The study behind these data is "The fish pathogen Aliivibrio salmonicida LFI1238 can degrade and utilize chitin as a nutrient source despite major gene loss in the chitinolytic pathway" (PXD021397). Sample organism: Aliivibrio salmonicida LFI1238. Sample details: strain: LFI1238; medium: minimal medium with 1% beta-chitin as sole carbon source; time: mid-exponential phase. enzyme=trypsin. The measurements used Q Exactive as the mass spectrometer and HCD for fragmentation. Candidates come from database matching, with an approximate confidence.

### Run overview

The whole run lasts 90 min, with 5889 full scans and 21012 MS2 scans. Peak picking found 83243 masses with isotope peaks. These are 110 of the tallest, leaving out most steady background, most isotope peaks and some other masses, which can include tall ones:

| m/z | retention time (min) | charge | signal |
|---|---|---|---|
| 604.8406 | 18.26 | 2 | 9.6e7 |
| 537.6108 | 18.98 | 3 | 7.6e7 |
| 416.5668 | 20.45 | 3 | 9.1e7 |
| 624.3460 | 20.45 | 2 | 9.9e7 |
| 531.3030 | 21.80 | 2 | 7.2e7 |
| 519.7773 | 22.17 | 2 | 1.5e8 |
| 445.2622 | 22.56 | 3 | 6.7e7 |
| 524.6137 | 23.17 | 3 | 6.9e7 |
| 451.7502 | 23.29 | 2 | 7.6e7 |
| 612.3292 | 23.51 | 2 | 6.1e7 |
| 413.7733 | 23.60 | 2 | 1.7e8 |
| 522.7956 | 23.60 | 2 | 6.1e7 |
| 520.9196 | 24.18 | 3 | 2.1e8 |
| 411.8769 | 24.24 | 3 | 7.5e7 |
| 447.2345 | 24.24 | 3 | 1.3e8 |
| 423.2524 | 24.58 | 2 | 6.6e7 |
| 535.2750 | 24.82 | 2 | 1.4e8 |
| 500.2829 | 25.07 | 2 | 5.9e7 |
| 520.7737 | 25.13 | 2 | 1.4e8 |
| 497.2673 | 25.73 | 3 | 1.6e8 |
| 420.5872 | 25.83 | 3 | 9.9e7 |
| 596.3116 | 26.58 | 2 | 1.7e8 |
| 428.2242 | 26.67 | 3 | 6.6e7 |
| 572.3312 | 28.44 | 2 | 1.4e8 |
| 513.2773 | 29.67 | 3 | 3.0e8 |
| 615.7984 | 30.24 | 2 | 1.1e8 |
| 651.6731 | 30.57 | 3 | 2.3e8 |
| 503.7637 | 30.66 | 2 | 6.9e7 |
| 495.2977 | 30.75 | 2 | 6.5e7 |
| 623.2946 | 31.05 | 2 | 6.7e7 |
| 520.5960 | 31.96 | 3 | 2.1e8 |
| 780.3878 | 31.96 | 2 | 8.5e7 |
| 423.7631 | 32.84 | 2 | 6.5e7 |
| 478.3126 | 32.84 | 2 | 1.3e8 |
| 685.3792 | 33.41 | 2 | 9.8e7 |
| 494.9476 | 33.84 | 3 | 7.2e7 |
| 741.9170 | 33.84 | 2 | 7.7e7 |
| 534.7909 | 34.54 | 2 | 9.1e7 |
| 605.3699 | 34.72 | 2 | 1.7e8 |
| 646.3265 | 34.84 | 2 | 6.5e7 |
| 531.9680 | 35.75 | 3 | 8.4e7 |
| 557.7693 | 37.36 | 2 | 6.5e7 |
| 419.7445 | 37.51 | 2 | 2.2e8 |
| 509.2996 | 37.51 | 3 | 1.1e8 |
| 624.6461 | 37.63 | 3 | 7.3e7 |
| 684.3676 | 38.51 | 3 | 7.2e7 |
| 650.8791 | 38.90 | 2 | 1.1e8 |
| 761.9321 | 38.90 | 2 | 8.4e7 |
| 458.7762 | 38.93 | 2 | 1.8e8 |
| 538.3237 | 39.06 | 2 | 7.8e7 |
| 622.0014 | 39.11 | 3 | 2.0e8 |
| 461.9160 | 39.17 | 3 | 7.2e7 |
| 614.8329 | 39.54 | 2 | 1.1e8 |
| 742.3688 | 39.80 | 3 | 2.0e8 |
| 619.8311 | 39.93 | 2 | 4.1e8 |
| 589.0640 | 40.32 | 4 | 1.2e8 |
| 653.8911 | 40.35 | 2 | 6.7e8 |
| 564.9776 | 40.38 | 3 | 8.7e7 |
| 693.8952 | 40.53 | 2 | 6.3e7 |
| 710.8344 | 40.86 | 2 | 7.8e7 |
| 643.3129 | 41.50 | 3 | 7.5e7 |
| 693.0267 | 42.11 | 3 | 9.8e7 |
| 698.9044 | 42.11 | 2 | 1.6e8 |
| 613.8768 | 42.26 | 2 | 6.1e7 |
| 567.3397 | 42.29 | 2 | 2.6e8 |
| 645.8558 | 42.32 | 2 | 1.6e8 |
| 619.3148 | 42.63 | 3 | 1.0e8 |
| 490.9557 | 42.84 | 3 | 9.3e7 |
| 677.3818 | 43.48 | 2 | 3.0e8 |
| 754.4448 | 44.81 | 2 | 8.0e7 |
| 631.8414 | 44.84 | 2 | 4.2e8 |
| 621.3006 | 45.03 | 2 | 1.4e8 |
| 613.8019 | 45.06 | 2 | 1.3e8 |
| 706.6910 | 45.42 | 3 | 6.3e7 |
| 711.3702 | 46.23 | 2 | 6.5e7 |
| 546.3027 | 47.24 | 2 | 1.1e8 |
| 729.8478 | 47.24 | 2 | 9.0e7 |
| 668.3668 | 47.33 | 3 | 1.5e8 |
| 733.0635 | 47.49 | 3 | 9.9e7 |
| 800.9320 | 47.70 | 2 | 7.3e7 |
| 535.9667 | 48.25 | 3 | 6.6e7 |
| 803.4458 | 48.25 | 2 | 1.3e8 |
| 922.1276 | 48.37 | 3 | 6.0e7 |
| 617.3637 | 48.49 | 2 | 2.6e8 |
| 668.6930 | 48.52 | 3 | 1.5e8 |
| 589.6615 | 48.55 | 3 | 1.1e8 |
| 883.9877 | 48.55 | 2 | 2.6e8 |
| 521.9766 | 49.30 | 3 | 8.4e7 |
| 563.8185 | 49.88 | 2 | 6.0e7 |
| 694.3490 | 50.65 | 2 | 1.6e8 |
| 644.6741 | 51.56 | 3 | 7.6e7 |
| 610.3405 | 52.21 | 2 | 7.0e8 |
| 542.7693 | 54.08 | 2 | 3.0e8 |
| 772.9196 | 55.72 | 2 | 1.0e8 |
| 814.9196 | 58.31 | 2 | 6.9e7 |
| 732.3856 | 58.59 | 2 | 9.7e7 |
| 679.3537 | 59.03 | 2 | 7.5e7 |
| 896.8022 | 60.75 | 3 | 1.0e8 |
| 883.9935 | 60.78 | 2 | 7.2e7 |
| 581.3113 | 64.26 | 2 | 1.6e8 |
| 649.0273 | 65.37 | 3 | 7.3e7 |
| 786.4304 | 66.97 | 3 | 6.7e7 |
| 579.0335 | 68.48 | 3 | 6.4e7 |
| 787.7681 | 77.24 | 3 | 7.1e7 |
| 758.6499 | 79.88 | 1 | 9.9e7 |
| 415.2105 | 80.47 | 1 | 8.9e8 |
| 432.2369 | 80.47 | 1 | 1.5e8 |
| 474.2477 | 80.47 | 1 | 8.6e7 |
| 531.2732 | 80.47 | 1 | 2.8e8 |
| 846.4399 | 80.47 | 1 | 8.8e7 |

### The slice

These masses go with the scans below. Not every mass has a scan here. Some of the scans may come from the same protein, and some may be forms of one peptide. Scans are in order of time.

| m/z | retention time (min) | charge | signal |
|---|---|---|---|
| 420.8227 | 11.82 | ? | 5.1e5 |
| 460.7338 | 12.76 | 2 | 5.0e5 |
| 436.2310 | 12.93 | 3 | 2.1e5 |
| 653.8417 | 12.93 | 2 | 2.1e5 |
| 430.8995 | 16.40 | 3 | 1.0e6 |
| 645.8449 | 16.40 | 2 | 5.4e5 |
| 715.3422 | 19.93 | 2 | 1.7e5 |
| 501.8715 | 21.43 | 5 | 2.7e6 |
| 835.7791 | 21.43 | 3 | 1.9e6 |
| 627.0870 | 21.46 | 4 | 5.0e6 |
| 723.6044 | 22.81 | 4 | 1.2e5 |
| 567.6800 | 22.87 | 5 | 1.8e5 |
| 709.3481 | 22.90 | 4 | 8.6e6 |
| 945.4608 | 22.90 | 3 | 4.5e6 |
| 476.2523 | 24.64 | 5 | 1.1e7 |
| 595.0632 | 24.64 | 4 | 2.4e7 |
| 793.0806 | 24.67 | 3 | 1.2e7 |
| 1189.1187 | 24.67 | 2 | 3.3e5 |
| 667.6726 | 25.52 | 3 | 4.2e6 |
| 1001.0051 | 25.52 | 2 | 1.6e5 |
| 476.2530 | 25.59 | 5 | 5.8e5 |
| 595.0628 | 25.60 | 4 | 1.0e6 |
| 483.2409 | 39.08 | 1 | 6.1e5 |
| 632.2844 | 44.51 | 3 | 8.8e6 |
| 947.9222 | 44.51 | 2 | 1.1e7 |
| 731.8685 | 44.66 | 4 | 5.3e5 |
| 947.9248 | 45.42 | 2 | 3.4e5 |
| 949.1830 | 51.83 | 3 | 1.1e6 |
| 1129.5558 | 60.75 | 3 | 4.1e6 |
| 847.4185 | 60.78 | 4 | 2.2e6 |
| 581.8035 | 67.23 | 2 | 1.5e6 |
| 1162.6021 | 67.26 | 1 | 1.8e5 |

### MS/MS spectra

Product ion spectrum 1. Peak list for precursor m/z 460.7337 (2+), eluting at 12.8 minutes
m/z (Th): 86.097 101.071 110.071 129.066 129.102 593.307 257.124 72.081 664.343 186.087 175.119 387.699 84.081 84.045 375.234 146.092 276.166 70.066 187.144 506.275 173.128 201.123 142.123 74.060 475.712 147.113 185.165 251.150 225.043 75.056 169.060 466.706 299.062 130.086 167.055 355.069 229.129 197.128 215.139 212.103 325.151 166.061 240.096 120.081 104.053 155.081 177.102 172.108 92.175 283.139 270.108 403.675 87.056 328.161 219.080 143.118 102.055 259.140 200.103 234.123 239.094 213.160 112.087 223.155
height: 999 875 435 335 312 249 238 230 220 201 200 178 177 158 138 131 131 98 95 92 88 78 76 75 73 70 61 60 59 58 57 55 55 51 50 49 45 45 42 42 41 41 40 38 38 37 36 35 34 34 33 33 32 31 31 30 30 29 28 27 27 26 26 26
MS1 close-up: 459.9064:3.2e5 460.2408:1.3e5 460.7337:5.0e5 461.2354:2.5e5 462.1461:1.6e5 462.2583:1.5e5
Ranked matches:
#1 AGQASMVTR, almost certain
From: Fructose-bisphosphate aldolase (fbaA, B6EMW3)
What each peak is: 72.081 [immonium V], 74.060 [immonium T], 84.045 [immonium Q-17], 101.071 [a2], 104.053 [immonium M], 112.087 [immonium R-17], 129.066 [b2], 172.108 [int. QA-28], 173.128 [int. VT-28], 175.119 [y1], 186.087 [int. GQ], 200.103 [int. QA], 201.123 [int. VT], 219.080 [int. SM], 229.129 [a3], 240.096 [b3-17], 257.124 [b3], 259.140 [y2-17], 276.166 [y2], 328.161 [b4], 375.234 [y3], 387.699 [y7-18(2+)], 506.275 [y4], 593.307 [y5], 664.343 [y6]

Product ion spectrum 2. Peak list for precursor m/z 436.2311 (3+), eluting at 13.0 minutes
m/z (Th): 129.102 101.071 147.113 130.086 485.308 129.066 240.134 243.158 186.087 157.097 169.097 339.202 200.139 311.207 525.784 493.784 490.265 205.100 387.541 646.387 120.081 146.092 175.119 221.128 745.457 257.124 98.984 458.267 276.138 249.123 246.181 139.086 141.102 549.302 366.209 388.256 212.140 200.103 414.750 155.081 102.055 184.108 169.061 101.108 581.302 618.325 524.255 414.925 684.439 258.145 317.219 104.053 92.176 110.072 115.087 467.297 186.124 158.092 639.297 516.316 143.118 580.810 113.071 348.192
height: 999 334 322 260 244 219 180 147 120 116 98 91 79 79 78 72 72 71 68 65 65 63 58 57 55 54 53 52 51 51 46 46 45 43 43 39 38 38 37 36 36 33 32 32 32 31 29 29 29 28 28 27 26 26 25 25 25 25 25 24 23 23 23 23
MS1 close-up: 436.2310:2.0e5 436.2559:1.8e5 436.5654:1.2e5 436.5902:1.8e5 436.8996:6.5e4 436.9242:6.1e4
Ranked matches:
#1 AGQASM(ox)VTRLEK, almost certain
From: Fructose-bisphosphate aldolase (fbaA, B6EMW3)
What each peak is: 101.071 [a2], 101.108 [immonium K], 102.055 [immonium E], 104.053 [immonium M], 129.066 [b2], 129.102 [y1-18], 130.086 [y1-17], 147.113 [y1], 257.124 [b3], 258.145 [y2-18], 458.267 [y8-64(2+)], 490.265 [y8(2+)], 493.784 [y9-64(2+)], 525.784 [y9(2+)], 580.810 [y10-18(2+)], 581.302 [y10-17(2+)], 618.325 [y11(2+)], 646.387 [y5], 745.457 [y6]
Likely co-fragmented peptide: M(ox)KTFVAKPAAVK (3+), giving 246.181 [y2], 276.138 [b2], 317.219 [y3], 388.256 [y4], 485.308 [y5], 524.255 [b4], 684.439 [y7]

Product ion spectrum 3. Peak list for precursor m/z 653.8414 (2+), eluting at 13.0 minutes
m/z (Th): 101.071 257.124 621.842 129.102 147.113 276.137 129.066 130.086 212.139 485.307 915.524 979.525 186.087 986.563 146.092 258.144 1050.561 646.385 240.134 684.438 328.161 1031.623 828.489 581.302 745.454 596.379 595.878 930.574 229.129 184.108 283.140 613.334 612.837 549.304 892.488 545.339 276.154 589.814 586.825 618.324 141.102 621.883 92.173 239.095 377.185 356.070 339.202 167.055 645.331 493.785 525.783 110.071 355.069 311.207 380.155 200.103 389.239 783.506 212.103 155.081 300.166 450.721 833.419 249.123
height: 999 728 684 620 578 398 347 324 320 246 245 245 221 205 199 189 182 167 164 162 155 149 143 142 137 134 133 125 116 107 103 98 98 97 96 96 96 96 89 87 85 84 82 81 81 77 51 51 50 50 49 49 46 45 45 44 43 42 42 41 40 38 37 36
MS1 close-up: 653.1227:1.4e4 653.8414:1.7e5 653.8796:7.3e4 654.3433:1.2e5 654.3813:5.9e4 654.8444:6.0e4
Same neutral mass as scan 2, at another charge and at about the same time. Recurring here: scan 2's b2, b3, y1, y5, y6, y9(2+) and y11(2+).
Ranked matches:
#1 AGQASM(ox)VTRLEK, almost certain
From: Fructose-bisphosphate aldolase (fbaA, B6EMW3)
What each peak is: 101.071 [a2], 129.066 [b2], 129.102 [y1-18], 130.086 [y1-17], 147.113 [y1], 186.087 [int. GQ], 200.103 [int. QA], 229.129 [a3], 257.124 [b3], 258.144 [y2-18], 276.154 [y2], 300.166 [a4], 328.161 [b4], 389.239 [y3], 450.721 [b9-18(2+)], 493.785 [y9-64(2+)], 525.783 [y9(2+)], 545.339 [y4], 581.302 [y10-17(2+)], 589.814 [y10(2+)], 618.324 [y11(2+)], 621.842 [precursor-64(2+)], 645.331 [precursor-17(2+)], 646.385 [y5], 745.454 [y6], 828.489 [y7-64], 892.488 [y7], 915.524 [y8-64], 979.525 [y8], 986.563 [y9-64], 1050.561 [y9]

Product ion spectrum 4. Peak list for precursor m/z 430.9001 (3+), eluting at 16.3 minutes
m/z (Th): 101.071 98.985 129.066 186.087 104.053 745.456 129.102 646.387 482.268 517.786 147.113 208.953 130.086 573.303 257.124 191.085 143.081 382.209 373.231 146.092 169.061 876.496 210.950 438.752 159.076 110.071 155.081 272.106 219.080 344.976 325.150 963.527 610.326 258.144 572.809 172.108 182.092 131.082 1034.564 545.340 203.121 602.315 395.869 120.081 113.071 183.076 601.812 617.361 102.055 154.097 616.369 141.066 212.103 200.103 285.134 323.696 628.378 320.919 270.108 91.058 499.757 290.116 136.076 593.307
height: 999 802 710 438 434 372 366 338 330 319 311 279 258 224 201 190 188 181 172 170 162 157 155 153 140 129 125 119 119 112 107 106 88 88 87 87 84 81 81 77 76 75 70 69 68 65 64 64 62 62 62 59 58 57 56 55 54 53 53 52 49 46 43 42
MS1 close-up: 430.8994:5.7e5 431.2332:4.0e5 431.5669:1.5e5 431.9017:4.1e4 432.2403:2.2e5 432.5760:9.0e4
Relative to scan 3, the neutral mass is about 15.99 Da lighter. Shared peaks include scan 3's b2, b3, y1, y4, y5 and y6. Shifted by that mass, divided by the ion's charge: scan 3's y7 to 876.496, y8 to 963.527, y9 to 1034.564, y9(2+) to 517.786, y11(2+) to 610.326.
Ranked matches:
#1 AGQASMVTRLEK, almost certain
From: Fructose-bisphosphate aldolase (fbaA, B6EMW3)
What each peak is: 101.071 [a2], 102.055 [immonium E], 104.053 [immonium M], 129.066 [b2], 129.102 [y1-18], 130.086 [y1-17], 131.082 [int. AS-28], 141.066 [int. AS-18], 147.113 [y1], 159.076 [int. AS], 172.108 [int. QA-28], 186.087 [int. GQ], 191.085 [int. SM-28], 200.103 [int. QA], 219.080 [int. SM], 257.124 [b3], 258.144 [y2-18], 272.106 [int. ASM-18], 290.116 [int. ASM], 323.696 [y5(2+)], 373.231 [y6(2+)], 438.752 [y7(2+)], 482.268 [y8(2+)], 499.757 [b10-17(2+)], 517.786 [y9(2+)], 545.340 [y4], 572.809 [y10-18(2+)], 573.303 [y10-17(2+)], 601.812 [y11-17(2+)], 602.315 [y11-17(2+) isotope], 610.326 [y11(2+)], 628.378 [y5-18], 646.387 [y5], 745.456 [y6], 876.496 [y7], 963.527 [y8], 1034.564 [y9]

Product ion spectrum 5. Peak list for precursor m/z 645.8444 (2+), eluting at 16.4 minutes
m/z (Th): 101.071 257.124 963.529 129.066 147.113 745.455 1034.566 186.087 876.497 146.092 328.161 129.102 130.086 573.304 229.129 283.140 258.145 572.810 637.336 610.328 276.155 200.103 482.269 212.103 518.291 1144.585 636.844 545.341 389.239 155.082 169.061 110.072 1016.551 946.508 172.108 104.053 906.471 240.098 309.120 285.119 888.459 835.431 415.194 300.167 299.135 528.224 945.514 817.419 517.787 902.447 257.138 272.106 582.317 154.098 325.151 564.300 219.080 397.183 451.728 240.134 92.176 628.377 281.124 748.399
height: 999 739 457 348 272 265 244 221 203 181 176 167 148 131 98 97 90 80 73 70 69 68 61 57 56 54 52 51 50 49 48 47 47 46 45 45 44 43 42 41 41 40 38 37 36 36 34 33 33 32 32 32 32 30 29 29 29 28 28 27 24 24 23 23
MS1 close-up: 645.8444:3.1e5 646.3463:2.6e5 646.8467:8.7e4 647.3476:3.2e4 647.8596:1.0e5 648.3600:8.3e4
Same neutral mass as scan 4, at another charge and at about the same time. The peaks in common include scan 4's y4, y6, y7, y8, y8(2+), y9, y9(2+) and y11(2+).
Ranked matches:
#1 AGQASMVTRLEK, almost certain
From: Fructose-bisphosphate aldolase (fbaA, B6EMW3)
What each peak is: 101.071 [a2], 104.053 [immonium M], 129.066 [b2], 129.102 [y1-18], 130.086 [y1-17], 147.113 [y1], 172.108 [int. QA-28], 186.087 [int. GQ], 200.103 [int. QA], 219.080 [int. SM], 229.129 [a3], 240.098 [b3-17], 257.124 [b3], 258.145 [y2-18], 276.155 [y2], 300.167 [a4], 328.161 [b4], 389.239 [y3], 397.183 [b5-18], 415.194 [b5], 451.728 [b9(2+)], 482.269 [y8(2+)], 517.787 [y9(2+)], 528.224 [b6-18], 545.341 [y4], 572.810 [y10-18(2+)], 573.304 [y10-17(2+)], 610.328 [y11(2+)], 628.377 [y5-18], 636.844 [precursor-18(2+)], 637.336 [precursor-17(2+)], 745.455 [y6], 876.497 [y7], 902.447 [b9], 945.514 [y8-18], 946.508 [y8-17], 963.529 [y8], 1016.551 [y9-18], 1034.566 [y9], 1144.585 [b11]

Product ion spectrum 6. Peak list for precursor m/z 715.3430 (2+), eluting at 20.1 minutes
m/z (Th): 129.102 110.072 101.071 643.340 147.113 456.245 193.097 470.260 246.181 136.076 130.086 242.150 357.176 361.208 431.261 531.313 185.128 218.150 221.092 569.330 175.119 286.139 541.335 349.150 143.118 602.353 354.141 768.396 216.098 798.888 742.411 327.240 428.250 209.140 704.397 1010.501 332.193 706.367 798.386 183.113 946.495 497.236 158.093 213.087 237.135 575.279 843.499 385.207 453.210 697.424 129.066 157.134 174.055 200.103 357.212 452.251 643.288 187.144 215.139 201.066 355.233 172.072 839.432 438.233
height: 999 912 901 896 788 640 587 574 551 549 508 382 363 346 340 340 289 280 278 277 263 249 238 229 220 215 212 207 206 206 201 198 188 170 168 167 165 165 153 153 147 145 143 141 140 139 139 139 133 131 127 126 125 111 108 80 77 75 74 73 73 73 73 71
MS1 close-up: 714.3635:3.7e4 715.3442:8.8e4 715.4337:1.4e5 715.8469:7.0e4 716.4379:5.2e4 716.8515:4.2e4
Ranked matches: no reliable match

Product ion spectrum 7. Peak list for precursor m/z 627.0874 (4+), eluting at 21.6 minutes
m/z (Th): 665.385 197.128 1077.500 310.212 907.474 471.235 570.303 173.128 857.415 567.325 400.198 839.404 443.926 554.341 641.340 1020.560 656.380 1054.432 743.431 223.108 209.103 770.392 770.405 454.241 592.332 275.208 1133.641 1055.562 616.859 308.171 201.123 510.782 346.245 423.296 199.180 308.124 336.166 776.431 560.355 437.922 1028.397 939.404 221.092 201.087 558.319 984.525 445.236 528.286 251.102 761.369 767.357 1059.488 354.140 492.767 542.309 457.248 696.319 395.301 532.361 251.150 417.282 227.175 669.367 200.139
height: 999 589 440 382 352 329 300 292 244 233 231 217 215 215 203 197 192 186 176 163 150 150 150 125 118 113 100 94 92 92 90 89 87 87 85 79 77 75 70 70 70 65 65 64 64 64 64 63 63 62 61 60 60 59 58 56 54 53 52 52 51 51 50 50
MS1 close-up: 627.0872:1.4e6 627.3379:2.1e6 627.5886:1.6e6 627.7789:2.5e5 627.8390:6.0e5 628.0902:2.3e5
Ranked matches:
#1 YVHAVAESYGVPVILHTDHAAKK, almost certain
From: Fructose-bisphosphate aldolase (fbaA, B6EMW3)
What each peak is: 197.128 [int. VP], 199.180 [int. IL-28], 200.139 [int. AK], 201.087 [int. AE], 209.103 [int. HA], 221.092 [int. YG], 223.108 [int. SY-28], 227.175 [int. IL], 251.102 [int. SY], 251.150 [int. LH], 275.208 [y2], 308.124 [int. SYG], 308.171 [int. VHA], 310.212 [int. PVI], 346.245 [y3], 354.140 [int. HTD], 400.198 [b3], 417.282 [y4], 423.296 [int. PVIL], 443.926 [y12(3+)], 445.236 [y8-18(2+)], 454.241 [y8(2+)], 471.235 [b4], 510.782 [y9(2+)], 542.309 [a5], 554.341 [y5], 558.319 [y10-18(2+)], 560.355 [int. PVILH], 567.325 [y10(2+)], 570.303 [b5], 616.859 [y11(2+)], 641.340 [b6], 656.380 [y12-18(2+)], 665.385 [y12(2+)], 669.367 [y6], 743.431 [y14(2+)], 839.404 [b8-18], 857.415 [b8], 907.474 [y8], 1020.560 [y9], 1059.488 [b10-18], 1077.500 [b10], 1133.641 [y10]

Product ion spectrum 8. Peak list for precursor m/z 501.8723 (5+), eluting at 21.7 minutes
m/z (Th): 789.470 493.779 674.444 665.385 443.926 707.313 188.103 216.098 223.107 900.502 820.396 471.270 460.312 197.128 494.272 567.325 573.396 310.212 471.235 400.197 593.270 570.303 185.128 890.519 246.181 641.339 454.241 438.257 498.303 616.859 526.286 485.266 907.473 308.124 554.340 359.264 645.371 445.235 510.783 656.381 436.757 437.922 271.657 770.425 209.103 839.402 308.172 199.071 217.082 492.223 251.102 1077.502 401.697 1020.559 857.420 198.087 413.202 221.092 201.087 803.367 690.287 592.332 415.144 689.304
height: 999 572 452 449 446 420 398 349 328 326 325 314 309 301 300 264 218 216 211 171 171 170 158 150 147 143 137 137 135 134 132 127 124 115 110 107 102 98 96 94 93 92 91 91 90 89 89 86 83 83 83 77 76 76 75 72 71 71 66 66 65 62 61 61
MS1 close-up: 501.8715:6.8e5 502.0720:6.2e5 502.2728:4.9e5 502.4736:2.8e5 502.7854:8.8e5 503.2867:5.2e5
The same neutral mass as scan 7, at another charge and at about the same time. The peaks in common include scan 7's y8, y8(2+), y9, y9(2+), y10(2+), y11(2+), y12(2+) and y12(3+).
Ranked matches:
#1 YVHAVAESYGVPVILHTDHAAKK, almost certain
From: Fructose-bisphosphate aldolase (fbaA, B6EMW3)
What each peak is: 308.124 [int. SYG], 308.172 [int. VHA], 310.212 [int. PVI], 400.197 [b3], 443.926 [y12(3+)], 445.235 [y8-18(2+)], 454.241 [y8(2+)], 471.235 [b4], 510.783 [y9(2+)], 554.340 [y5], 567.325 [y10(2+)], 570.303 [b5], 616.859 [y11(2+)], 641.339 [b6], 656.381 [y12-18(2+)], 665.385 [y12(2+)], 839.402 [b8-18], 857.420 [b8], 907.473 [y8], 1020.559 [y9], 1077.502 [b10]
Likely co-fragmented peptide: NTDTITLVK (2+), giving 216.098 [b2], 246.181 [y2], 359.264 [y3], 460.312 [y4], 573.396 [y5], 674.444 [y6], 789.470 [y7], 890.519 [y8]

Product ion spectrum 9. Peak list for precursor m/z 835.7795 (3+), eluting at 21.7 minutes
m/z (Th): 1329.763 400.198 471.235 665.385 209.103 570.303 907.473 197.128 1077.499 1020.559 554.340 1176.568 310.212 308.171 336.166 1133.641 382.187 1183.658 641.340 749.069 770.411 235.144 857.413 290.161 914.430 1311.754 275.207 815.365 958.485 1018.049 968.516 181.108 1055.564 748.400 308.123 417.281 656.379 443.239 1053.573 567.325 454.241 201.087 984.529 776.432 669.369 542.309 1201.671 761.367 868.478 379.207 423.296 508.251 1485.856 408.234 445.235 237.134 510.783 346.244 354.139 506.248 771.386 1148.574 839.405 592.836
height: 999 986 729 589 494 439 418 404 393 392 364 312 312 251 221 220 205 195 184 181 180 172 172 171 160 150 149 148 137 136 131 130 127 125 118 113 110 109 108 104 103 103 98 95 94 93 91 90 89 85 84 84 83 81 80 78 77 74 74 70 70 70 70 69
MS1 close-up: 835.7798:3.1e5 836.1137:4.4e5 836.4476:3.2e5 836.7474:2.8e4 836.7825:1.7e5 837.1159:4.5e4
Same neutral mass as scan 7, at another charge and at about the same time. The peaks in common include that scan's y6, y8, y8(2+), y9, y9(2+), y10, y10(2+) and y12(2+).
Ranked matches:
#1 YVHAVAESYGVPVILHTDHAAKK, almost certain
From: Fructose-bisphosphate aldolase (fbaA, B6EMW3)
What each peak is: 181.108 [int. HA-28], 197.128 [int. VP], 201.087 [int. AE], 209.103 [int. HA], 235.144 [a2], 237.134 [int. VH], 275.207 [y2], 308.123 [int. SYG], 308.171 [int. VHA], 310.212 [int. PVI], 346.244 [y3], 354.139 [int. HTD], 379.207 [int. HAVA], 382.187 [b3-18], 400.198 [b3], 408.234 [int. HAAK], 417.281 [y4], 423.296 [int. PVIL], 443.239 [a4], 445.235 [y8-18(2+)], 454.241 [y8(2+)], 471.235 [b4], 510.783 [y9(2+)], 542.309 [a5], 554.340 [y5], 567.325 [y10(2+)], 570.303 [b5], 641.340 [b6], 656.379 [y12-18(2+)], 665.385 [y12(2+)], 669.369 [y6], 748.400 [y21(3+)], 770.411 [y7], 839.405 [b8-18], 857.413 [b8], 907.473 [y8], 968.516 [y18(2+)], 1018.049 [y19(2+)], 1020.559 [y9], 1053.573 [y20(2+)], 1077.499 [b10], 1133.641 [y10], 1148.574 [a11], 1176.568 [b11], 1311.754 [y12-18], 1329.763 [y12], 1485.856 [y14]

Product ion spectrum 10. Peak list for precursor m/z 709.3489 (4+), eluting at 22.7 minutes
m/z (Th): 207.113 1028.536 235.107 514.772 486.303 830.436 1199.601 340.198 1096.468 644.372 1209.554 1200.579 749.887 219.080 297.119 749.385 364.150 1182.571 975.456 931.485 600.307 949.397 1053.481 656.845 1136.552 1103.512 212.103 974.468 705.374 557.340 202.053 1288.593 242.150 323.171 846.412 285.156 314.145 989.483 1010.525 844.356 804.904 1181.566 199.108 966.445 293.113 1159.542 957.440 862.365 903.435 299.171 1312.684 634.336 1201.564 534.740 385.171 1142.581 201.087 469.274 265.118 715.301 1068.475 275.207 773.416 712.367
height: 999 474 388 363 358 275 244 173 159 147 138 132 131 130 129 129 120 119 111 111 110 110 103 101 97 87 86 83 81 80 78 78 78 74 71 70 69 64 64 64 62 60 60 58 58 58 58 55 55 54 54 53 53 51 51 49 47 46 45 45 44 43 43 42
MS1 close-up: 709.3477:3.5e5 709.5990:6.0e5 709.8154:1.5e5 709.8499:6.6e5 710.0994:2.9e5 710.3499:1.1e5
Ranked matches:
#1 AYEAENRDFLQGQIGNPTGESAPNKK, almost certain
From: Fructose-bisphosphate aldolase (fbaA, B6EMW3)
What each peak is: 199.108 [int. PT], 201.087 [int. EA], 207.113 [a2], 212.103 [int. NP], 235.107 [b2], 242.150 [int. LQ], 265.118 [int. YE-28], 275.207 [y2], 285.156 [int. IGN], 293.113 [int. YE], 299.171 [int. LQG], 314.145 [int. QGQ], 340.198 [int. PNK], 364.150 [b3], 385.171 [int. PTGE], 469.274 [y4-17], 486.303 [y4], 514.772 [y10(2+)], 557.340 [y5], 600.307 [y12(2+)], 644.372 [y6], 656.845 [y13(2+)], 712.367 [y14-17(2+)], 749.385 [y15(2+)], 749.887 [y15(2+) isotope], 773.416 [y7], 804.904 [y16-17(2+)], 830.436 [y8], 931.485 [y9], 949.397 [b8], 1010.525 [y10-18], 1028.536 [y10], 1068.475 [a9], 1096.468 [b9], 1142.581 [y11], 1181.566 [a10], 1182.571 [y12-17], 1199.601 [y12], 1209.554 [b10], 1312.684 [y13]
Likely co-fragmented peptide: AM(ox)FSNM(ox)AC(cam)SLVR (2+), giving 219.080 [b2], 634.336 [y5], 705.374 [y6], 966.445 [y8], 1053.481 [y9]

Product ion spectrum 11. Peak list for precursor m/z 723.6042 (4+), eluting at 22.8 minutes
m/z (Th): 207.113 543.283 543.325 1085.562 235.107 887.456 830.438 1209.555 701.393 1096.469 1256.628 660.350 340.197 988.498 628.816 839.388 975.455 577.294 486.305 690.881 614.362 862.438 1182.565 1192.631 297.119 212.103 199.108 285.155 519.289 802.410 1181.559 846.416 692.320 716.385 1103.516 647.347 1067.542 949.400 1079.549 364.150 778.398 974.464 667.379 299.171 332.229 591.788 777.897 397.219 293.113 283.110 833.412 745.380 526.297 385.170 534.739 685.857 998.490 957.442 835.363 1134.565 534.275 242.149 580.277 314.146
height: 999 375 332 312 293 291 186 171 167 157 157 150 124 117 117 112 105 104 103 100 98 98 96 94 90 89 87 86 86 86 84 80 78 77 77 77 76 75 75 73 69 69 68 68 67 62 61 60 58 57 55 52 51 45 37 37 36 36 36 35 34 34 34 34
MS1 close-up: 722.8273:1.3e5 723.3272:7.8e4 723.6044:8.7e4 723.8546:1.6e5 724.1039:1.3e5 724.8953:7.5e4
Compared with scan 10, the neutral mass is about 57.02 Da heavier. Shared peaks include that scan's b2, b3, b8, b9 and b10. Shifted by that mass: that scan's y2 to 332.229, y4 to 543.325, y5 to 614.362, y6 to 701.393, y7 to 830.438.
Ranked matches:
#1 AYEAENRDFLQGQIGNPTGESAPNK(cam)K, more likely than not
#2 AYEAENRDFLQGQIGNPTGESAPNKK(cam), less likely
From: Fructose-bisphosphate aldolase (fbaA, B6EMW3), if the peptide is right
What each peak is (top candidate): 199.108 [int. PT], 207.113 [a2], 212.103 [int. NP], 235.107 [b2], 242.149 [int. LQ], 285.155 [int. IGN], 293.113 [int. YE], 299.171 [y5-17(2+)], 314.146 [int. QGQ], 332.229 [y2], 364.150 [b3], 385.170 [int. PTGE], 397.219 [int. PNK(cam)], 526.297 [y4-17], 534.275 [y10-18(2+)], 543.283 [y10(2+)], 543.325 [y4], 591.788 [y11-17(2+)], 614.362 [y5], 628.816 [y12(2+)], 701.393 [y6], 777.897 [y15(2+)], 778.398 [y15(2+) isotope], 830.438 [y7], 833.412 [y16-17(2+)], 887.456 [y8], 949.400 [b8], 988.498 [y9], 1067.542 [y10-18], 1085.562 [y10], 1096.469 [b9], 1181.559 [a10], 1182.565 [y11-17], 1209.555 [b10], 1256.628 [y12]

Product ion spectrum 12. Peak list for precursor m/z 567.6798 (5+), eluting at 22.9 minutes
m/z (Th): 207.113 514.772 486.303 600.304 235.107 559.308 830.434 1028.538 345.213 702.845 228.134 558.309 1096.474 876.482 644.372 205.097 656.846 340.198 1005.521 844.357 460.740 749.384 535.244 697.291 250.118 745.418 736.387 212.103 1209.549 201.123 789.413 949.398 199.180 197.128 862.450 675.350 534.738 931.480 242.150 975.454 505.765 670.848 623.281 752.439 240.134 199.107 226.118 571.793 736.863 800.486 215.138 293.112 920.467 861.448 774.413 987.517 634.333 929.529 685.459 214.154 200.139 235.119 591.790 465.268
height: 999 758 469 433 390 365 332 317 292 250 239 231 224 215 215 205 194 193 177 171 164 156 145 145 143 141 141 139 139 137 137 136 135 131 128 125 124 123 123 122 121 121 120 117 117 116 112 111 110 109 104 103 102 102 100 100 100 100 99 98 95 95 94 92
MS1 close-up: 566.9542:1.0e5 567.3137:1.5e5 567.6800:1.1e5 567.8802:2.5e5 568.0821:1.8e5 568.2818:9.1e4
The same neutral mass as scan 10, at another charge and at about the same time. Recurring here: scan 10's y6, y8, y9, y10, y10(2+), y12(2+), y13(2+) and y15(2+).
Ranked matches:
#1 AYEAENRDFLQGQIGNPTGESAPNKK, almost certain
From: Fructose-bisphosphate aldolase (fbaA, B6EMW3)
What each peak is: 199.107 [int. PT], 207.113 [a2], 212.103 [int. NP], 214.154 [int. LQ-28], 235.107 [b2], 242.150 [int. LQ], 293.112 [int. YE], 340.198 [int. PNK], 486.303 [y4], 505.765 [y10-18(2+)], 514.772 [y10(2+)], 571.793 [y11(2+)], 591.790 [y12-17(2+)], 600.304 [y12(2+)], 644.372 [y6], 656.846 [y13(2+)], 749.384 [y15(2+)], 830.434 [y8], 861.448 [y17-17(2+)], 931.480 [y9], 949.398 [b8], 1028.538 [y10], 1096.474 [b9], 1209.549 [b10]
Likely co-fragmented peptide: GFEDLKVPTK (2+), giving 205.097 [b2], 345.213 [y3], 685.459 [y6], 789.413 [b7], 800.486 [y7], 929.529 [y8], 987.517 [b9]

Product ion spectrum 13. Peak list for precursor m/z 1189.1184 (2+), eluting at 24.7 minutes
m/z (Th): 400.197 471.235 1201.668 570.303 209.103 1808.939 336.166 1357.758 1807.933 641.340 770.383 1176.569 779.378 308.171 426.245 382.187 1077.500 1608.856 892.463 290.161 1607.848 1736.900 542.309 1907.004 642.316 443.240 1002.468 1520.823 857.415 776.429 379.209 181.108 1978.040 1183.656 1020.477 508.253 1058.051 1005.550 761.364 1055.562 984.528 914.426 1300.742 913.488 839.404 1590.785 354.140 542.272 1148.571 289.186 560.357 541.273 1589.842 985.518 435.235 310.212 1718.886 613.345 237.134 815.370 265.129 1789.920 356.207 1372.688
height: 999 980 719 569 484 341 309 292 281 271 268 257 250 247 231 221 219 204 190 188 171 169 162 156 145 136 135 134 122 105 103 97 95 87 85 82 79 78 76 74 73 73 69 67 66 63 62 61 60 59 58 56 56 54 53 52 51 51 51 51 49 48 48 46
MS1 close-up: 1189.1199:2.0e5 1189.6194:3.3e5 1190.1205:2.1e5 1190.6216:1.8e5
Relative to scan 9, the neutral mass is about 128.09 Da lighter. Recurring here: scan 9's b3, b4, b5, b6, b8, b10 and b11. Shifted by that mass: that scan's y4 to 289.186 (y3 here), y5 to 426.245 (y4 here), y6 to 541.273 (y5 here), y7 to 642.316 (y6 here), y8 to 779.378 (y7 here).
Ranked matches:
#1 YVHAVAESYGVPVILHTDHAAK, almost certain
From: Fructose-bisphosphate aldolase (fbaA, B6EMW3)
What each peak is: 181.108 [int. HA-28], 209.103 [int. HA], 237.134 [int. VH], 289.186 [y3], 308.171 [int. VHA], 310.212 [int. PVI], 354.140 [int. HTD], 379.209 [int. HAVA], 382.187 [b3-18], 400.197 [b3], 426.245 [y4], 443.240 [a4], 471.235 [b4], 541.273 [y5], 542.309 [a5], 560.357 [int. PVILH], 570.303 [b5], 613.345 [a6], 641.340 [b6], 642.316 [y6], 761.364 [y7-18], 770.383 [b7], 779.378 [y7], 839.404 [b8-18], 857.415 [b8], 892.463 [y8], 1002.468 [b9-18], 1005.550 [y9], 1020.477 [b9], 1058.051 [y20(2+)], 1077.500 [b10], 1148.571 [a11], 1176.569 [b11], 1183.656 [y11-18], 1201.668 [y11], 1300.742 [y12], 1357.758 [y13], 1372.688 [b13], 1520.823 [y14], 1589.842 [y15-18], 1607.848 [y15], 1608.856 [y15 isotope], 1718.886 [y16-18], 1736.900 [y16], 1789.920 [y17-18], 1807.933 [y17], 1808.939 [y17 isotope], 1907.004 [y18], 1978.040 [y19]

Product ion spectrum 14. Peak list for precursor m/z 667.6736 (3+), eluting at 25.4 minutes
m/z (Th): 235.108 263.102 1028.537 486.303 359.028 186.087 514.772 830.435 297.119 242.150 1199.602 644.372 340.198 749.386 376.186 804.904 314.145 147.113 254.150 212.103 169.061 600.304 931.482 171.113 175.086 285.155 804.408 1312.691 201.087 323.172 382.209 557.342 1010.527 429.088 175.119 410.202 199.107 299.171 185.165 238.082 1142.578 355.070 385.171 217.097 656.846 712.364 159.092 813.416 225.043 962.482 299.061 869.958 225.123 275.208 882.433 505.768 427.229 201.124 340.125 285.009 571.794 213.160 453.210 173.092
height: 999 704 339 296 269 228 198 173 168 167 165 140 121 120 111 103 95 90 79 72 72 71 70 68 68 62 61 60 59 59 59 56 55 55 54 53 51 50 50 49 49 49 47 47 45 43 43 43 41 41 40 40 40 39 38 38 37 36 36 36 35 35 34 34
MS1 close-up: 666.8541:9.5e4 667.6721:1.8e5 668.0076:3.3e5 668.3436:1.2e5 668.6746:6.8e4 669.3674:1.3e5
Against scan 12, the neutral mass is about 833.36 Da lighter. Shared peaks include that scan's y8, y9, y10, y10(2+), y11(2+), y12(2+), y13(2+) and y15(2+). Moved by the same mass: scan 12's b9 to 263.102 (b2 here), b10 to 376.186 (b3 here).
Ranked matches:
#1 DFLQGQIGNPTGESAPNKK, almost certain
From: Fructose-bisphosphate aldolase (fbaA, B6EMW3)
What each peak is: 147.113 [y1], 171.113 [int. IG], 186.087 [int. QG], 199.107 [int. PT], 212.103 [int. NP], 235.108 [a2], 242.150 [int. LQ], 263.102 [b2], 275.208 [y2], 285.155 [int. IGN], 299.171 [int. LQG], 314.145 [int. QGQ], 340.198 [int. PNK], 376.186 [b3], 382.209 [int. IGNP], 385.171 [int. PTGE], 427.229 [int. LQGQ], 486.303 [y4], 505.768 [y10-18(2+)], 514.772 [y10(2+)], 557.342 [y5], 571.794 [y11(2+)], 600.304 [y12(2+)], 644.372 [y6], 656.846 [y13(2+)], 712.364 [y14-17(2+)], 749.386 [y15(2+)], 804.408 [y16-18(2+)], 804.904 [y16-17(2+)], 813.416 [y16(2+)], 830.435 [y8], 869.958 [y17(2+)], 931.482 [y9], 1010.527 [y10-18], 1028.537 [y10], 1142.578 [y11], 1199.602 [y12], 1312.691 [y13]

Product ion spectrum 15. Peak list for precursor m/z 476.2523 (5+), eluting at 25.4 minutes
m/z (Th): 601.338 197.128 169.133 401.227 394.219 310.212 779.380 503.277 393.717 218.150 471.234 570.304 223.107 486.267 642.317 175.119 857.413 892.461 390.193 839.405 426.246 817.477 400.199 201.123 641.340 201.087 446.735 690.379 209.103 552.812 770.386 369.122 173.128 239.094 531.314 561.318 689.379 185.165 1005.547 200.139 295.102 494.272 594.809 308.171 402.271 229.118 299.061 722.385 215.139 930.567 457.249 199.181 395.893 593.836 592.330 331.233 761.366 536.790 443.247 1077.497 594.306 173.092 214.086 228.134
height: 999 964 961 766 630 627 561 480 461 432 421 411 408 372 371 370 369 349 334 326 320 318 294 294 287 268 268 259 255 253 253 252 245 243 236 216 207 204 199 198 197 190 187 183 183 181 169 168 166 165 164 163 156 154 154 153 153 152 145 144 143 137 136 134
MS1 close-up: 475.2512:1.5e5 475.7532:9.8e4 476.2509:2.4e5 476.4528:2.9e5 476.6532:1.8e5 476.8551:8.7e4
Same neutral mass as scan 13, in a different charge state. Shared peaks include that scan's b7, b8, b10, y4, y6, y7, y8 and y9.
Ranked matches:
#1 YVHAVAESYGVPVILHTDHAAK, almost certain
From: Fructose-bisphosphate aldolase (fbaA, B6EMW3)
What each peak is: 169.133 [int. VP-28], 173.092 [int. AE-28], 197.128 [int. VP], 200.139 [y2-18], 201.087 [int. AE], 201.123 [y2-17], 209.103 [int. HA], 218.150 [y2], 308.171 [int. VHA], 310.212 [int. PVI], 390.193 [y7(2+)], 400.199 [b3], 401.227 [y11(3+)], 426.246 [y4], 446.735 [y8(2+)], 471.234 [b4], 494.272 [y9-18(2+)], 503.277 [y9(2+)], 552.812 [y10(2+)], 570.304 [b5], 592.330 [y11-18(2+)], 601.338 [y11(2+)], 641.340 [b6], 642.317 [y6], 761.366 [y7-18], 770.386 [b7], 779.380 [y7], 839.405 [b8-18], 857.413 [b8], 892.461 [y8], 1005.547 [y9], 1077.497 [b10]

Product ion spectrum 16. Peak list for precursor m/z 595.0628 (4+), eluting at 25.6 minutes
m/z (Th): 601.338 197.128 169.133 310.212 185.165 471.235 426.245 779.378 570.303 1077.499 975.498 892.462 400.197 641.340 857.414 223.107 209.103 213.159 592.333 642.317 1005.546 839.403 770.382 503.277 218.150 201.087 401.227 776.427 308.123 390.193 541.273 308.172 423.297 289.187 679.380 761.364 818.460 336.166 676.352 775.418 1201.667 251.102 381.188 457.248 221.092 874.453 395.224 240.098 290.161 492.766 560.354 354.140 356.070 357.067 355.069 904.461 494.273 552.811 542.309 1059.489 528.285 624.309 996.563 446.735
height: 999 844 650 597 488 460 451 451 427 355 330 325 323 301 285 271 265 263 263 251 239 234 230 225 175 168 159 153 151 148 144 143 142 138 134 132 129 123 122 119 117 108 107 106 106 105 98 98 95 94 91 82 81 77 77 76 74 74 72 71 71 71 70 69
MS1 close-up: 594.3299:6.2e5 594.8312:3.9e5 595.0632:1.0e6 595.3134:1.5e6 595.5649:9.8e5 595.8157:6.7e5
Same neutral mass as scan 13, at another charge. Recurring here: scan 13's y3, y4, y5, y6, y7, y8, y9 and y11.
Ranked matches:
#1 YVHAVAESYGVPVILHTDHAAK, almost certain
From: Fructose-bisphosphate aldolase (fbaA, B6EMW3)
What each peak is: 169.133 [int. VP-28], 185.165 [int. VI-28], 197.128 [int. VP], 201.087 [int. AE], 209.103 [int. HA], 213.159 [int. VI], 218.150 [y2], 221.092 [int. YG], 223.107 [int. SY-28], 251.102 [int. SY], 289.187 [y3], 308.123 [int. SYG], 308.172 [int. VHA], 310.212 [int. PVI], 354.140 [int. HTD], 381.188 [y7-18(2+)], 390.193 [y7(2+)], 400.197 [b3], 401.227 [y11(3+)], 423.297 [int. PVIL], 426.245 [y4], 446.735 [y8(2+)], 471.235 [b4], 494.273 [y9-18(2+)], 503.277 [y9(2+)], 541.273 [y5], 542.309 [a5], 552.811 [y10(2+)], 560.354 [int. PVILH], 570.303 [b5], 592.333 [y11-18(2+)], 601.338 [y11(2+)], 624.309 [y6-18], 641.340 [b6], 642.317 [y6], 679.380 [y13(2+)], 761.364 [y7-18], 770.382 [b7], 779.378 [y7], 839.403 [b8-18], 857.414 [b8], 874.453 [y8-18], 892.462 [y8], 904.461 [y17(2+)], 1005.546 [y9], 1059.489 [b10-18], 1077.499 [b10], 1201.667 [y11]

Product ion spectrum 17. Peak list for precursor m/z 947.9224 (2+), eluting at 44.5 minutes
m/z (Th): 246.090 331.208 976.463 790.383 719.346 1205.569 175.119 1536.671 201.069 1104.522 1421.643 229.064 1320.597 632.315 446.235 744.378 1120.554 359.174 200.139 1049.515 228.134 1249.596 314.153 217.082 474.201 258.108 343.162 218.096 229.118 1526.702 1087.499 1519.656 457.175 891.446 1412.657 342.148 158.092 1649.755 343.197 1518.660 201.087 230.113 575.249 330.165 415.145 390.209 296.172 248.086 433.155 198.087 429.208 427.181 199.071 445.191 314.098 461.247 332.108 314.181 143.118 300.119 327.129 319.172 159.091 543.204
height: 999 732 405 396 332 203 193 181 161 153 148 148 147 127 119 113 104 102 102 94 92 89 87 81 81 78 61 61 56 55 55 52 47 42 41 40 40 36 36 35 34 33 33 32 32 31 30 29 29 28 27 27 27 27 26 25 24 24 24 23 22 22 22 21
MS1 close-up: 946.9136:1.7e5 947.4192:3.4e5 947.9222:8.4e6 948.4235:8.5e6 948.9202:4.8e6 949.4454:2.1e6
Ranked matches:
#1 MNIDTDTQWASWDGVR, almost certain
From: Fructose-bisphosphate aldolase (fbaA, B6EMW3)
What each peak is: 158.092 [y1-17], 159.091 [immonium W], 175.119 [y1], 199.071 [int. DT-18], 200.139 [int. NI-28], 217.082 [int. DT], 218.096 [a2], 228.134 [int. NI], 229.064 [b2-17], 229.118 [int. ID], 230.113 [int. TQ], 246.090 [b2], 314.098 [int. DTD-18], 314.181 [y3-17], 330.165 [int. IDT], 331.208 [y3], 332.108 [int. DTD], 342.148 [b3-17], 343.162 [int. NID], 359.174 [b3], 429.208 [y4-17], 433.155 [int. DTDT], 445.191 [int. IDTD], 446.235 [y4], 457.175 [b4-17], 474.201 [b4], 575.249 [b5], 632.315 [y5], 719.346 [y6], 790.383 [y7], 976.463 [y8], 1087.499 [y9-17], 1104.522 [y9], 1205.569 [y10], 1320.597 [y11], 1421.643 [y12], 1518.660 [y13-18], 1519.656 [y13-17], 1536.671 [y13], 1649.755 [y14]

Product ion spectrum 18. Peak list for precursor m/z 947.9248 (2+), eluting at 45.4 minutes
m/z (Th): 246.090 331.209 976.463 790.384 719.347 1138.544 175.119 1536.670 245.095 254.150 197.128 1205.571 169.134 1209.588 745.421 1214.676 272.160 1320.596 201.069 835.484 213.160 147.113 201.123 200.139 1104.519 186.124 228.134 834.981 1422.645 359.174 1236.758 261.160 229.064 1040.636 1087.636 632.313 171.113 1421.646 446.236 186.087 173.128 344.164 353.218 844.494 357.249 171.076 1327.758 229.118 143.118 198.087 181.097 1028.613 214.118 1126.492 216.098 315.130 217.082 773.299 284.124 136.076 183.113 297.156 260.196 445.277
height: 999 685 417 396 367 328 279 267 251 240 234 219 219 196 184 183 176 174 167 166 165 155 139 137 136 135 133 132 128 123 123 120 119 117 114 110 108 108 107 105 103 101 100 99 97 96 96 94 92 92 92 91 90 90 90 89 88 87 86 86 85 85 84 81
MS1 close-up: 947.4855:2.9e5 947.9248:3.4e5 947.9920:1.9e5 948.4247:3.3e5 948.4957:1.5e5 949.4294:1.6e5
Same precursor as scan 17. The peaks in common include that scan's y6, y7, y8, y9, y10, y11, y12 and y13.
Ranked matches:
#1 MNIDTDTQWASWDGVR, almost certain
From: Fructose-bisphosphate aldolase (fbaA, B6EMW3)
What each peak is: 175.119 [y1], 200.139 [int. NI-28], 201.123 [int. ID-28], 217.082 [int. DT], 228.134 [int. NI], 229.064 [b2-17], 229.118 [int. ID], 246.090 [b2], 331.209 [y3], 359.174 [b3], 446.236 [y4], 632.313 [y5], 719.347 [y6], 790.384 [y7], 976.463 [y8], 1104.519 [y9], 1205.571 [y10], 1320.596 [y11], 1421.646 [y12], 1422.645 [y12 isotope], 1536.670 [y13]

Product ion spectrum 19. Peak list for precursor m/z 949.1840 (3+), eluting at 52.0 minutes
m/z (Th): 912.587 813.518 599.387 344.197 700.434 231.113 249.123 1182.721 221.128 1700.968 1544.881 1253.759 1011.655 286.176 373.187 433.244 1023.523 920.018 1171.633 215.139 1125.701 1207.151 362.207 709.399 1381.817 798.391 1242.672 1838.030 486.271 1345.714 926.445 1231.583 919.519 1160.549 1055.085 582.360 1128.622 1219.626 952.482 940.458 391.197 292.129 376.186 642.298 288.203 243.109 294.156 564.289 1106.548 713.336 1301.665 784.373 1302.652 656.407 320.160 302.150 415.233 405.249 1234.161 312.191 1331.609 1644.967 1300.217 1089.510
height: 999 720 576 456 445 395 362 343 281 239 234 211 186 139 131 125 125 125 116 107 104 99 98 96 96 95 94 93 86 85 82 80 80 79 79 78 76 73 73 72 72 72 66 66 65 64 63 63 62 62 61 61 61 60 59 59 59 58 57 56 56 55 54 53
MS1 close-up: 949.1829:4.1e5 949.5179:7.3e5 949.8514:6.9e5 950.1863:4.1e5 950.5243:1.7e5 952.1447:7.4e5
Ranked matches:
#1 FTIAASFGNVHGVYQAGNVVLTPTILR, almost certain
From: Fructose-bisphosphate aldolase (fbaA, B6EMW3)
What each peak is: 215.139 [int. TI], 221.128 [a2], 231.113 [b2-18], 243.109 [int. AGN], 249.123 [b2], 286.176 [int. TIA], 288.203 [y2], 292.129 [int. YQ], 294.156 [int. VHG], 312.191 [int. LTP], 320.160 [int. GVY], 344.197 [b3-18], 362.207 [b3], 391.197 [int. VYQ], 405.249 [a4], 415.233 [b4-18], 433.244 [b4], 486.271 [b5-18], 564.289 [b11-18(2+)], 582.360 [y5-17], 599.387 [y5], 700.434 [y6], 813.518 [y7], 912.587 [y8], 919.519 [y17(2+)], 920.018 [y17(2+) isotope], 1011.655 [y9], 1125.701 [y10], 1171.633 [y22(2+)], 1182.721 [y11], 1207.151 [y23(2+)], 1234.161 [y24-17(2+)], 1242.672 [y24(2+)], 1253.759 [y12], 1301.665 [b13], 1381.817 [y13], 1544.881 [y14], 1700.968 [y16], 1838.030 [y17]

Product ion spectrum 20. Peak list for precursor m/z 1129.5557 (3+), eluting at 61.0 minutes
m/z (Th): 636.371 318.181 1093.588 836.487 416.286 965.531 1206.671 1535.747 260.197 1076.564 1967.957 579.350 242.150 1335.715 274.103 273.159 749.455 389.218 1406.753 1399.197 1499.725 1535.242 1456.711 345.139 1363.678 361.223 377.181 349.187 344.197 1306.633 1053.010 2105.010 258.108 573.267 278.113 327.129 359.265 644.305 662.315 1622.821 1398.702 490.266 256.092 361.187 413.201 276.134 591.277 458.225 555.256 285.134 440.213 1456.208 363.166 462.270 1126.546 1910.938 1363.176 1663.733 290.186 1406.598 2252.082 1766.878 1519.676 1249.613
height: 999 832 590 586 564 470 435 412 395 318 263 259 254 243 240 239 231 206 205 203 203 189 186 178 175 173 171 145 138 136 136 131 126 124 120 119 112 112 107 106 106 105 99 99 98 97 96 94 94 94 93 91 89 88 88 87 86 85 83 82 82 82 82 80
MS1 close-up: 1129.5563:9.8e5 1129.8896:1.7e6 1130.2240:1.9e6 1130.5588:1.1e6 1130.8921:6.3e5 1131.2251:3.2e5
Ranked matches:
#1 FGIASDALNFVFHGGSGSSEAEIQESIGYGVIK, almost certain
From: Fructose-bisphosphate aldolase (fbaA, B6EMW3)
What each peak is: 242.150 [int. IQ], 256.092 [int. ASD-18], 258.108 [int. QE], 260.197 [y2], 274.103 [int. ASD], 278.113 [int. GYG], 285.134 [int. FH], 290.186 [a3], 318.181 [b3], 327.129 [int. QES-18], 345.139 [int. QES], 359.265 [y3], 361.187 [int. NFV], 361.223 [a4], 377.181 [int. GYGV], 389.218 [b4], 416.286 [y4], 458.225 [int. IQES], 573.267 [b6-18], 579.350 [y5], 591.277 [b6], 636.371 [y6], 644.305 [b7-18], 662.315 [b7], 749.455 [y7], 836.487 [y8], 965.531 [y9], 1053.010 [y21(2+)], 1076.564 [y10-17], 1093.588 [y10], 1126.546 [y22(2+)], 1206.671 [y11], 1249.613 [y24(2+)], 1306.633 [y25(2+)], 1335.715 [y12], 1363.176 [y26(2+)], 1363.678 [y26(2+) isotope], 1398.702 [y27(2+)], 1399.197 [y27(2+) isotope], 1406.753 [y13], 1456.208 [y28(2+)], 1456.711 [y28(2+) isotope], 1499.725 [y29(2+)], 1535.242 [y30(2+)], 1535.747 [y30(2+) isotope], 1622.821 [y15], 1766.878 [y17], 1910.938 [y19], 1967.957 [y20], 2105.010 [y21], 2252.082 [y22]

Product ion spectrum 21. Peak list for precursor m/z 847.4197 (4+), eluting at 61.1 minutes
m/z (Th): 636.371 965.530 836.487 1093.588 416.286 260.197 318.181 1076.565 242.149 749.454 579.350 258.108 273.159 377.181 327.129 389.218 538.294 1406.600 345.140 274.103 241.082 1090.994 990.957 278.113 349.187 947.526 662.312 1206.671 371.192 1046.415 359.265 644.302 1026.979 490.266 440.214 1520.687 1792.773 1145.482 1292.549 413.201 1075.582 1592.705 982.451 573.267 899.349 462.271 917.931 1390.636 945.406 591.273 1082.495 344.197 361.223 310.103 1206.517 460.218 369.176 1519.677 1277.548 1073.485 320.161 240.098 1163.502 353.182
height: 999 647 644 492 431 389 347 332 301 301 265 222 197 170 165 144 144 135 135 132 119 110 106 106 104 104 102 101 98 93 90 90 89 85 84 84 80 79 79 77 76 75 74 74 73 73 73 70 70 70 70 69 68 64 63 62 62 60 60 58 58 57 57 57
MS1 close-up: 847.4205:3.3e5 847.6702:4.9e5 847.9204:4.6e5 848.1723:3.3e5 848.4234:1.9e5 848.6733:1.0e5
Same neutral mass as scan 20, in a different charge state and at about the same time. Shared peaks include scan 20's y4, y5, y6, y7, y8, y9, y10 and y11.
Ranked matches:
#1 FGIASDALNFVFHGGSGSSEAEIQESIGYGVIK, highly likely
From: Fructose-bisphosphate aldolase (fbaA, B6EMW3)
What each peak is: 240.098 [int. QE-18], 242.149 [int. IQ], 258.108 [int. QE], 260.197 [y2], 274.103 [int. ASD], 278.113 [int. GYG], 318.181 [b3], 320.161 [int. YGV], 327.129 [int. QES-18], 345.140 [int. QES], 353.182 [int. EIQ-18], 359.265 [y3], 361.223 [a4], 371.192 [int. EIQ], 377.181 [int. GYGV], 389.218 [b4], 416.286 [y4], 538.294 [y10-18(2+)], 573.267 [b6-18], 579.350 [y5], 591.273 [b6], 636.371 [y6], 644.302 [b7-18], 662.312 [b7], 749.454 [y7], 836.487 [y8], 947.526 [y9-18], 965.530 [y9], 982.451 [b20-17(2+)], 990.957 [b20(2+)], 1075.582 [y10-18], 1076.565 [y10-17], 1090.994 [b22(2+)], 1093.588 [y10], 1206.671 [y11]

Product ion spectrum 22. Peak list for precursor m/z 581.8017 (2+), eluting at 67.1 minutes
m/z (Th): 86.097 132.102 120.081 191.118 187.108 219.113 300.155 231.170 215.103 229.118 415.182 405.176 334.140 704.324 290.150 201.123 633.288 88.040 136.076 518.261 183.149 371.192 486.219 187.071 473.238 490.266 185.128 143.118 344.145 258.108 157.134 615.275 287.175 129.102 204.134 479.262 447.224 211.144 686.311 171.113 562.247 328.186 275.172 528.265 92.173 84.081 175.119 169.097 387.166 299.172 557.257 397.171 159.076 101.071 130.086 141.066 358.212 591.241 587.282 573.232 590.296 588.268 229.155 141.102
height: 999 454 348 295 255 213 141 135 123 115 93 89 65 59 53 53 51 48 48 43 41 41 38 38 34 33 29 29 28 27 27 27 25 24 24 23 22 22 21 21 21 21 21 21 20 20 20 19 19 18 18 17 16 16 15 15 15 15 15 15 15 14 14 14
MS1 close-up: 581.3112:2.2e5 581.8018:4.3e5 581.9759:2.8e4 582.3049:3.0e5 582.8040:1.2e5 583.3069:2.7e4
Ranked matches:
#1 AFADLN(deam)AIDVL, almost certain
From: Fructose-bisphosphate aldolase (fbaA, B6EMW3)
What each peak is: 86.097 [immonium L/I], 88.040 [immonium D], 120.081 [immonium F], 132.102 [y1], 157.134 [int. AI-28], 159.076 [int. AD-28], 185.128 [int. AI], 187.071 [int. AD], 187.108 [int. DV-28], 191.118 [a2], 201.123 [int. DL-28], 215.103 [int. DV], 219.113 [b2], 229.118 [int. DL], 231.170 [y2], 290.150 [b3], 300.155 [int. ADL], 328.186 [y3-18], 334.140 [int. FAD], 344.145 [int. DLN(deam)], 387.166 [b4-18], 405.176 [b4], 415.182 [int. ADLN(deam)], 447.224 [int. FADL], 490.266 [a5], 518.261 [b5], 615.275 [b6-18], 633.288 [b6], 686.311 [b7-18], 704.324 [b7]

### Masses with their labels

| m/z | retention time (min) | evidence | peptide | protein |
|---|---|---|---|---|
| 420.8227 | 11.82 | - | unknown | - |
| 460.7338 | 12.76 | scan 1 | AGQASMVTR | fbaA |
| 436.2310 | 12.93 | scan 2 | AGQASM(ox)VTRLEK | fbaA |
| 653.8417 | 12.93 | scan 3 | AGQASM(ox)VTRLEK | fbaA |
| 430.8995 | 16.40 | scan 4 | AGQASMVTRLEK | fbaA |
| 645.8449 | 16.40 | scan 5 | AGQASMVTRLEK | fbaA |
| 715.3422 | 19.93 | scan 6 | unknown | - |
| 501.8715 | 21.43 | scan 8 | YVHAVAESYGVPVILHTDHAAKK | fbaA |
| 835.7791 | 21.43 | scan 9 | YVHAVAESYGVPVILHTDHAAKK | fbaA |
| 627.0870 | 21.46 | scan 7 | YVHAVAESYGVPVILHTDHAAKK | fbaA |
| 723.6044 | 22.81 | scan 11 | AYEAENRDFLQGQIGNPTGESAPNK(cam)K (uncertain) | fbaA, if the peptide is right |
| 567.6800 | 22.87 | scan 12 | AYEAENRDFLQGQIGNPTGESAPNKK | fbaA |
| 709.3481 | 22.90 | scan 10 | AYEAENRDFLQGQIGNPTGESAPNKK | fbaA |
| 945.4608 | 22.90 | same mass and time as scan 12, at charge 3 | AYEAENRDFLQGQIGNPTGESAPNKK | fbaA |
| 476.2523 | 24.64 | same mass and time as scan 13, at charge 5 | YVHAVAESYGVPVILHTDHAAK | fbaA |
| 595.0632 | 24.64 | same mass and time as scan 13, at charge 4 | YVHAVAESYGVPVILHTDHAAK | fbaA |
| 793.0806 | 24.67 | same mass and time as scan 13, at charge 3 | YVHAVAESYGVPVILHTDHAAK | fbaA |
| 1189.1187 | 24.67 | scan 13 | YVHAVAESYGVPVILHTDHAAK | fbaA |
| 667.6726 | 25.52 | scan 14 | DFLQGQIGNPTGESAPNKK | fbaA |
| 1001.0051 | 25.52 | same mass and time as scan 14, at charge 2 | DFLQGQIGNPTGESAPNKK | fbaA |
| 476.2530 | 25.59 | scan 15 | YVHAVAESYGVPVILHTDHAAK | fbaA |
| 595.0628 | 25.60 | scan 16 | YVHAVAESYGVPVILHTDHAAK | fbaA |
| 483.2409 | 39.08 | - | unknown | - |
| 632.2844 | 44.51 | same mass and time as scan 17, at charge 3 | MNIDTDTQWASWDGVR | fbaA |
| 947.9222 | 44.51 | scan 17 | MNIDTDTQWASWDGVR | fbaA |
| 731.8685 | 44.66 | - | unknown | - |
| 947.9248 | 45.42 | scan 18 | MNIDTDTQWASWDGVR | fbaA |
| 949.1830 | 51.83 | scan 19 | FTIAASFGNVHGVYQAGNVVLTPTILR | fbaA |
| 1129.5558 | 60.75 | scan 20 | FGIASDALNFVFHGGSGSSEAEIQESIGYGVIK | fbaA |
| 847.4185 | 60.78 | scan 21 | FGIASDALNFVFHGGSGSSEAEIQESIGYGVIK | fbaA |
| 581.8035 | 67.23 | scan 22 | AFADLN(deam)AIDVL | fbaA |
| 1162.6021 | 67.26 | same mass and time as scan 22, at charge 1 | AFADLN(deam)AIDVL | fbaA |

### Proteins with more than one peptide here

- Scans 1, 2, 3, 4, 5, 7, 8, 9, 10, 12, 13, 14, 15, 16, 17, 18, 19, 20, 21 and 22: 10 peptides of Fructose-bisphosphate aldolase (fbaA, B6EMW3). These scans cover residues 92-114, 216-242, 252-326 and 336-358 of its 358 residues. Scan 11 may belong here too.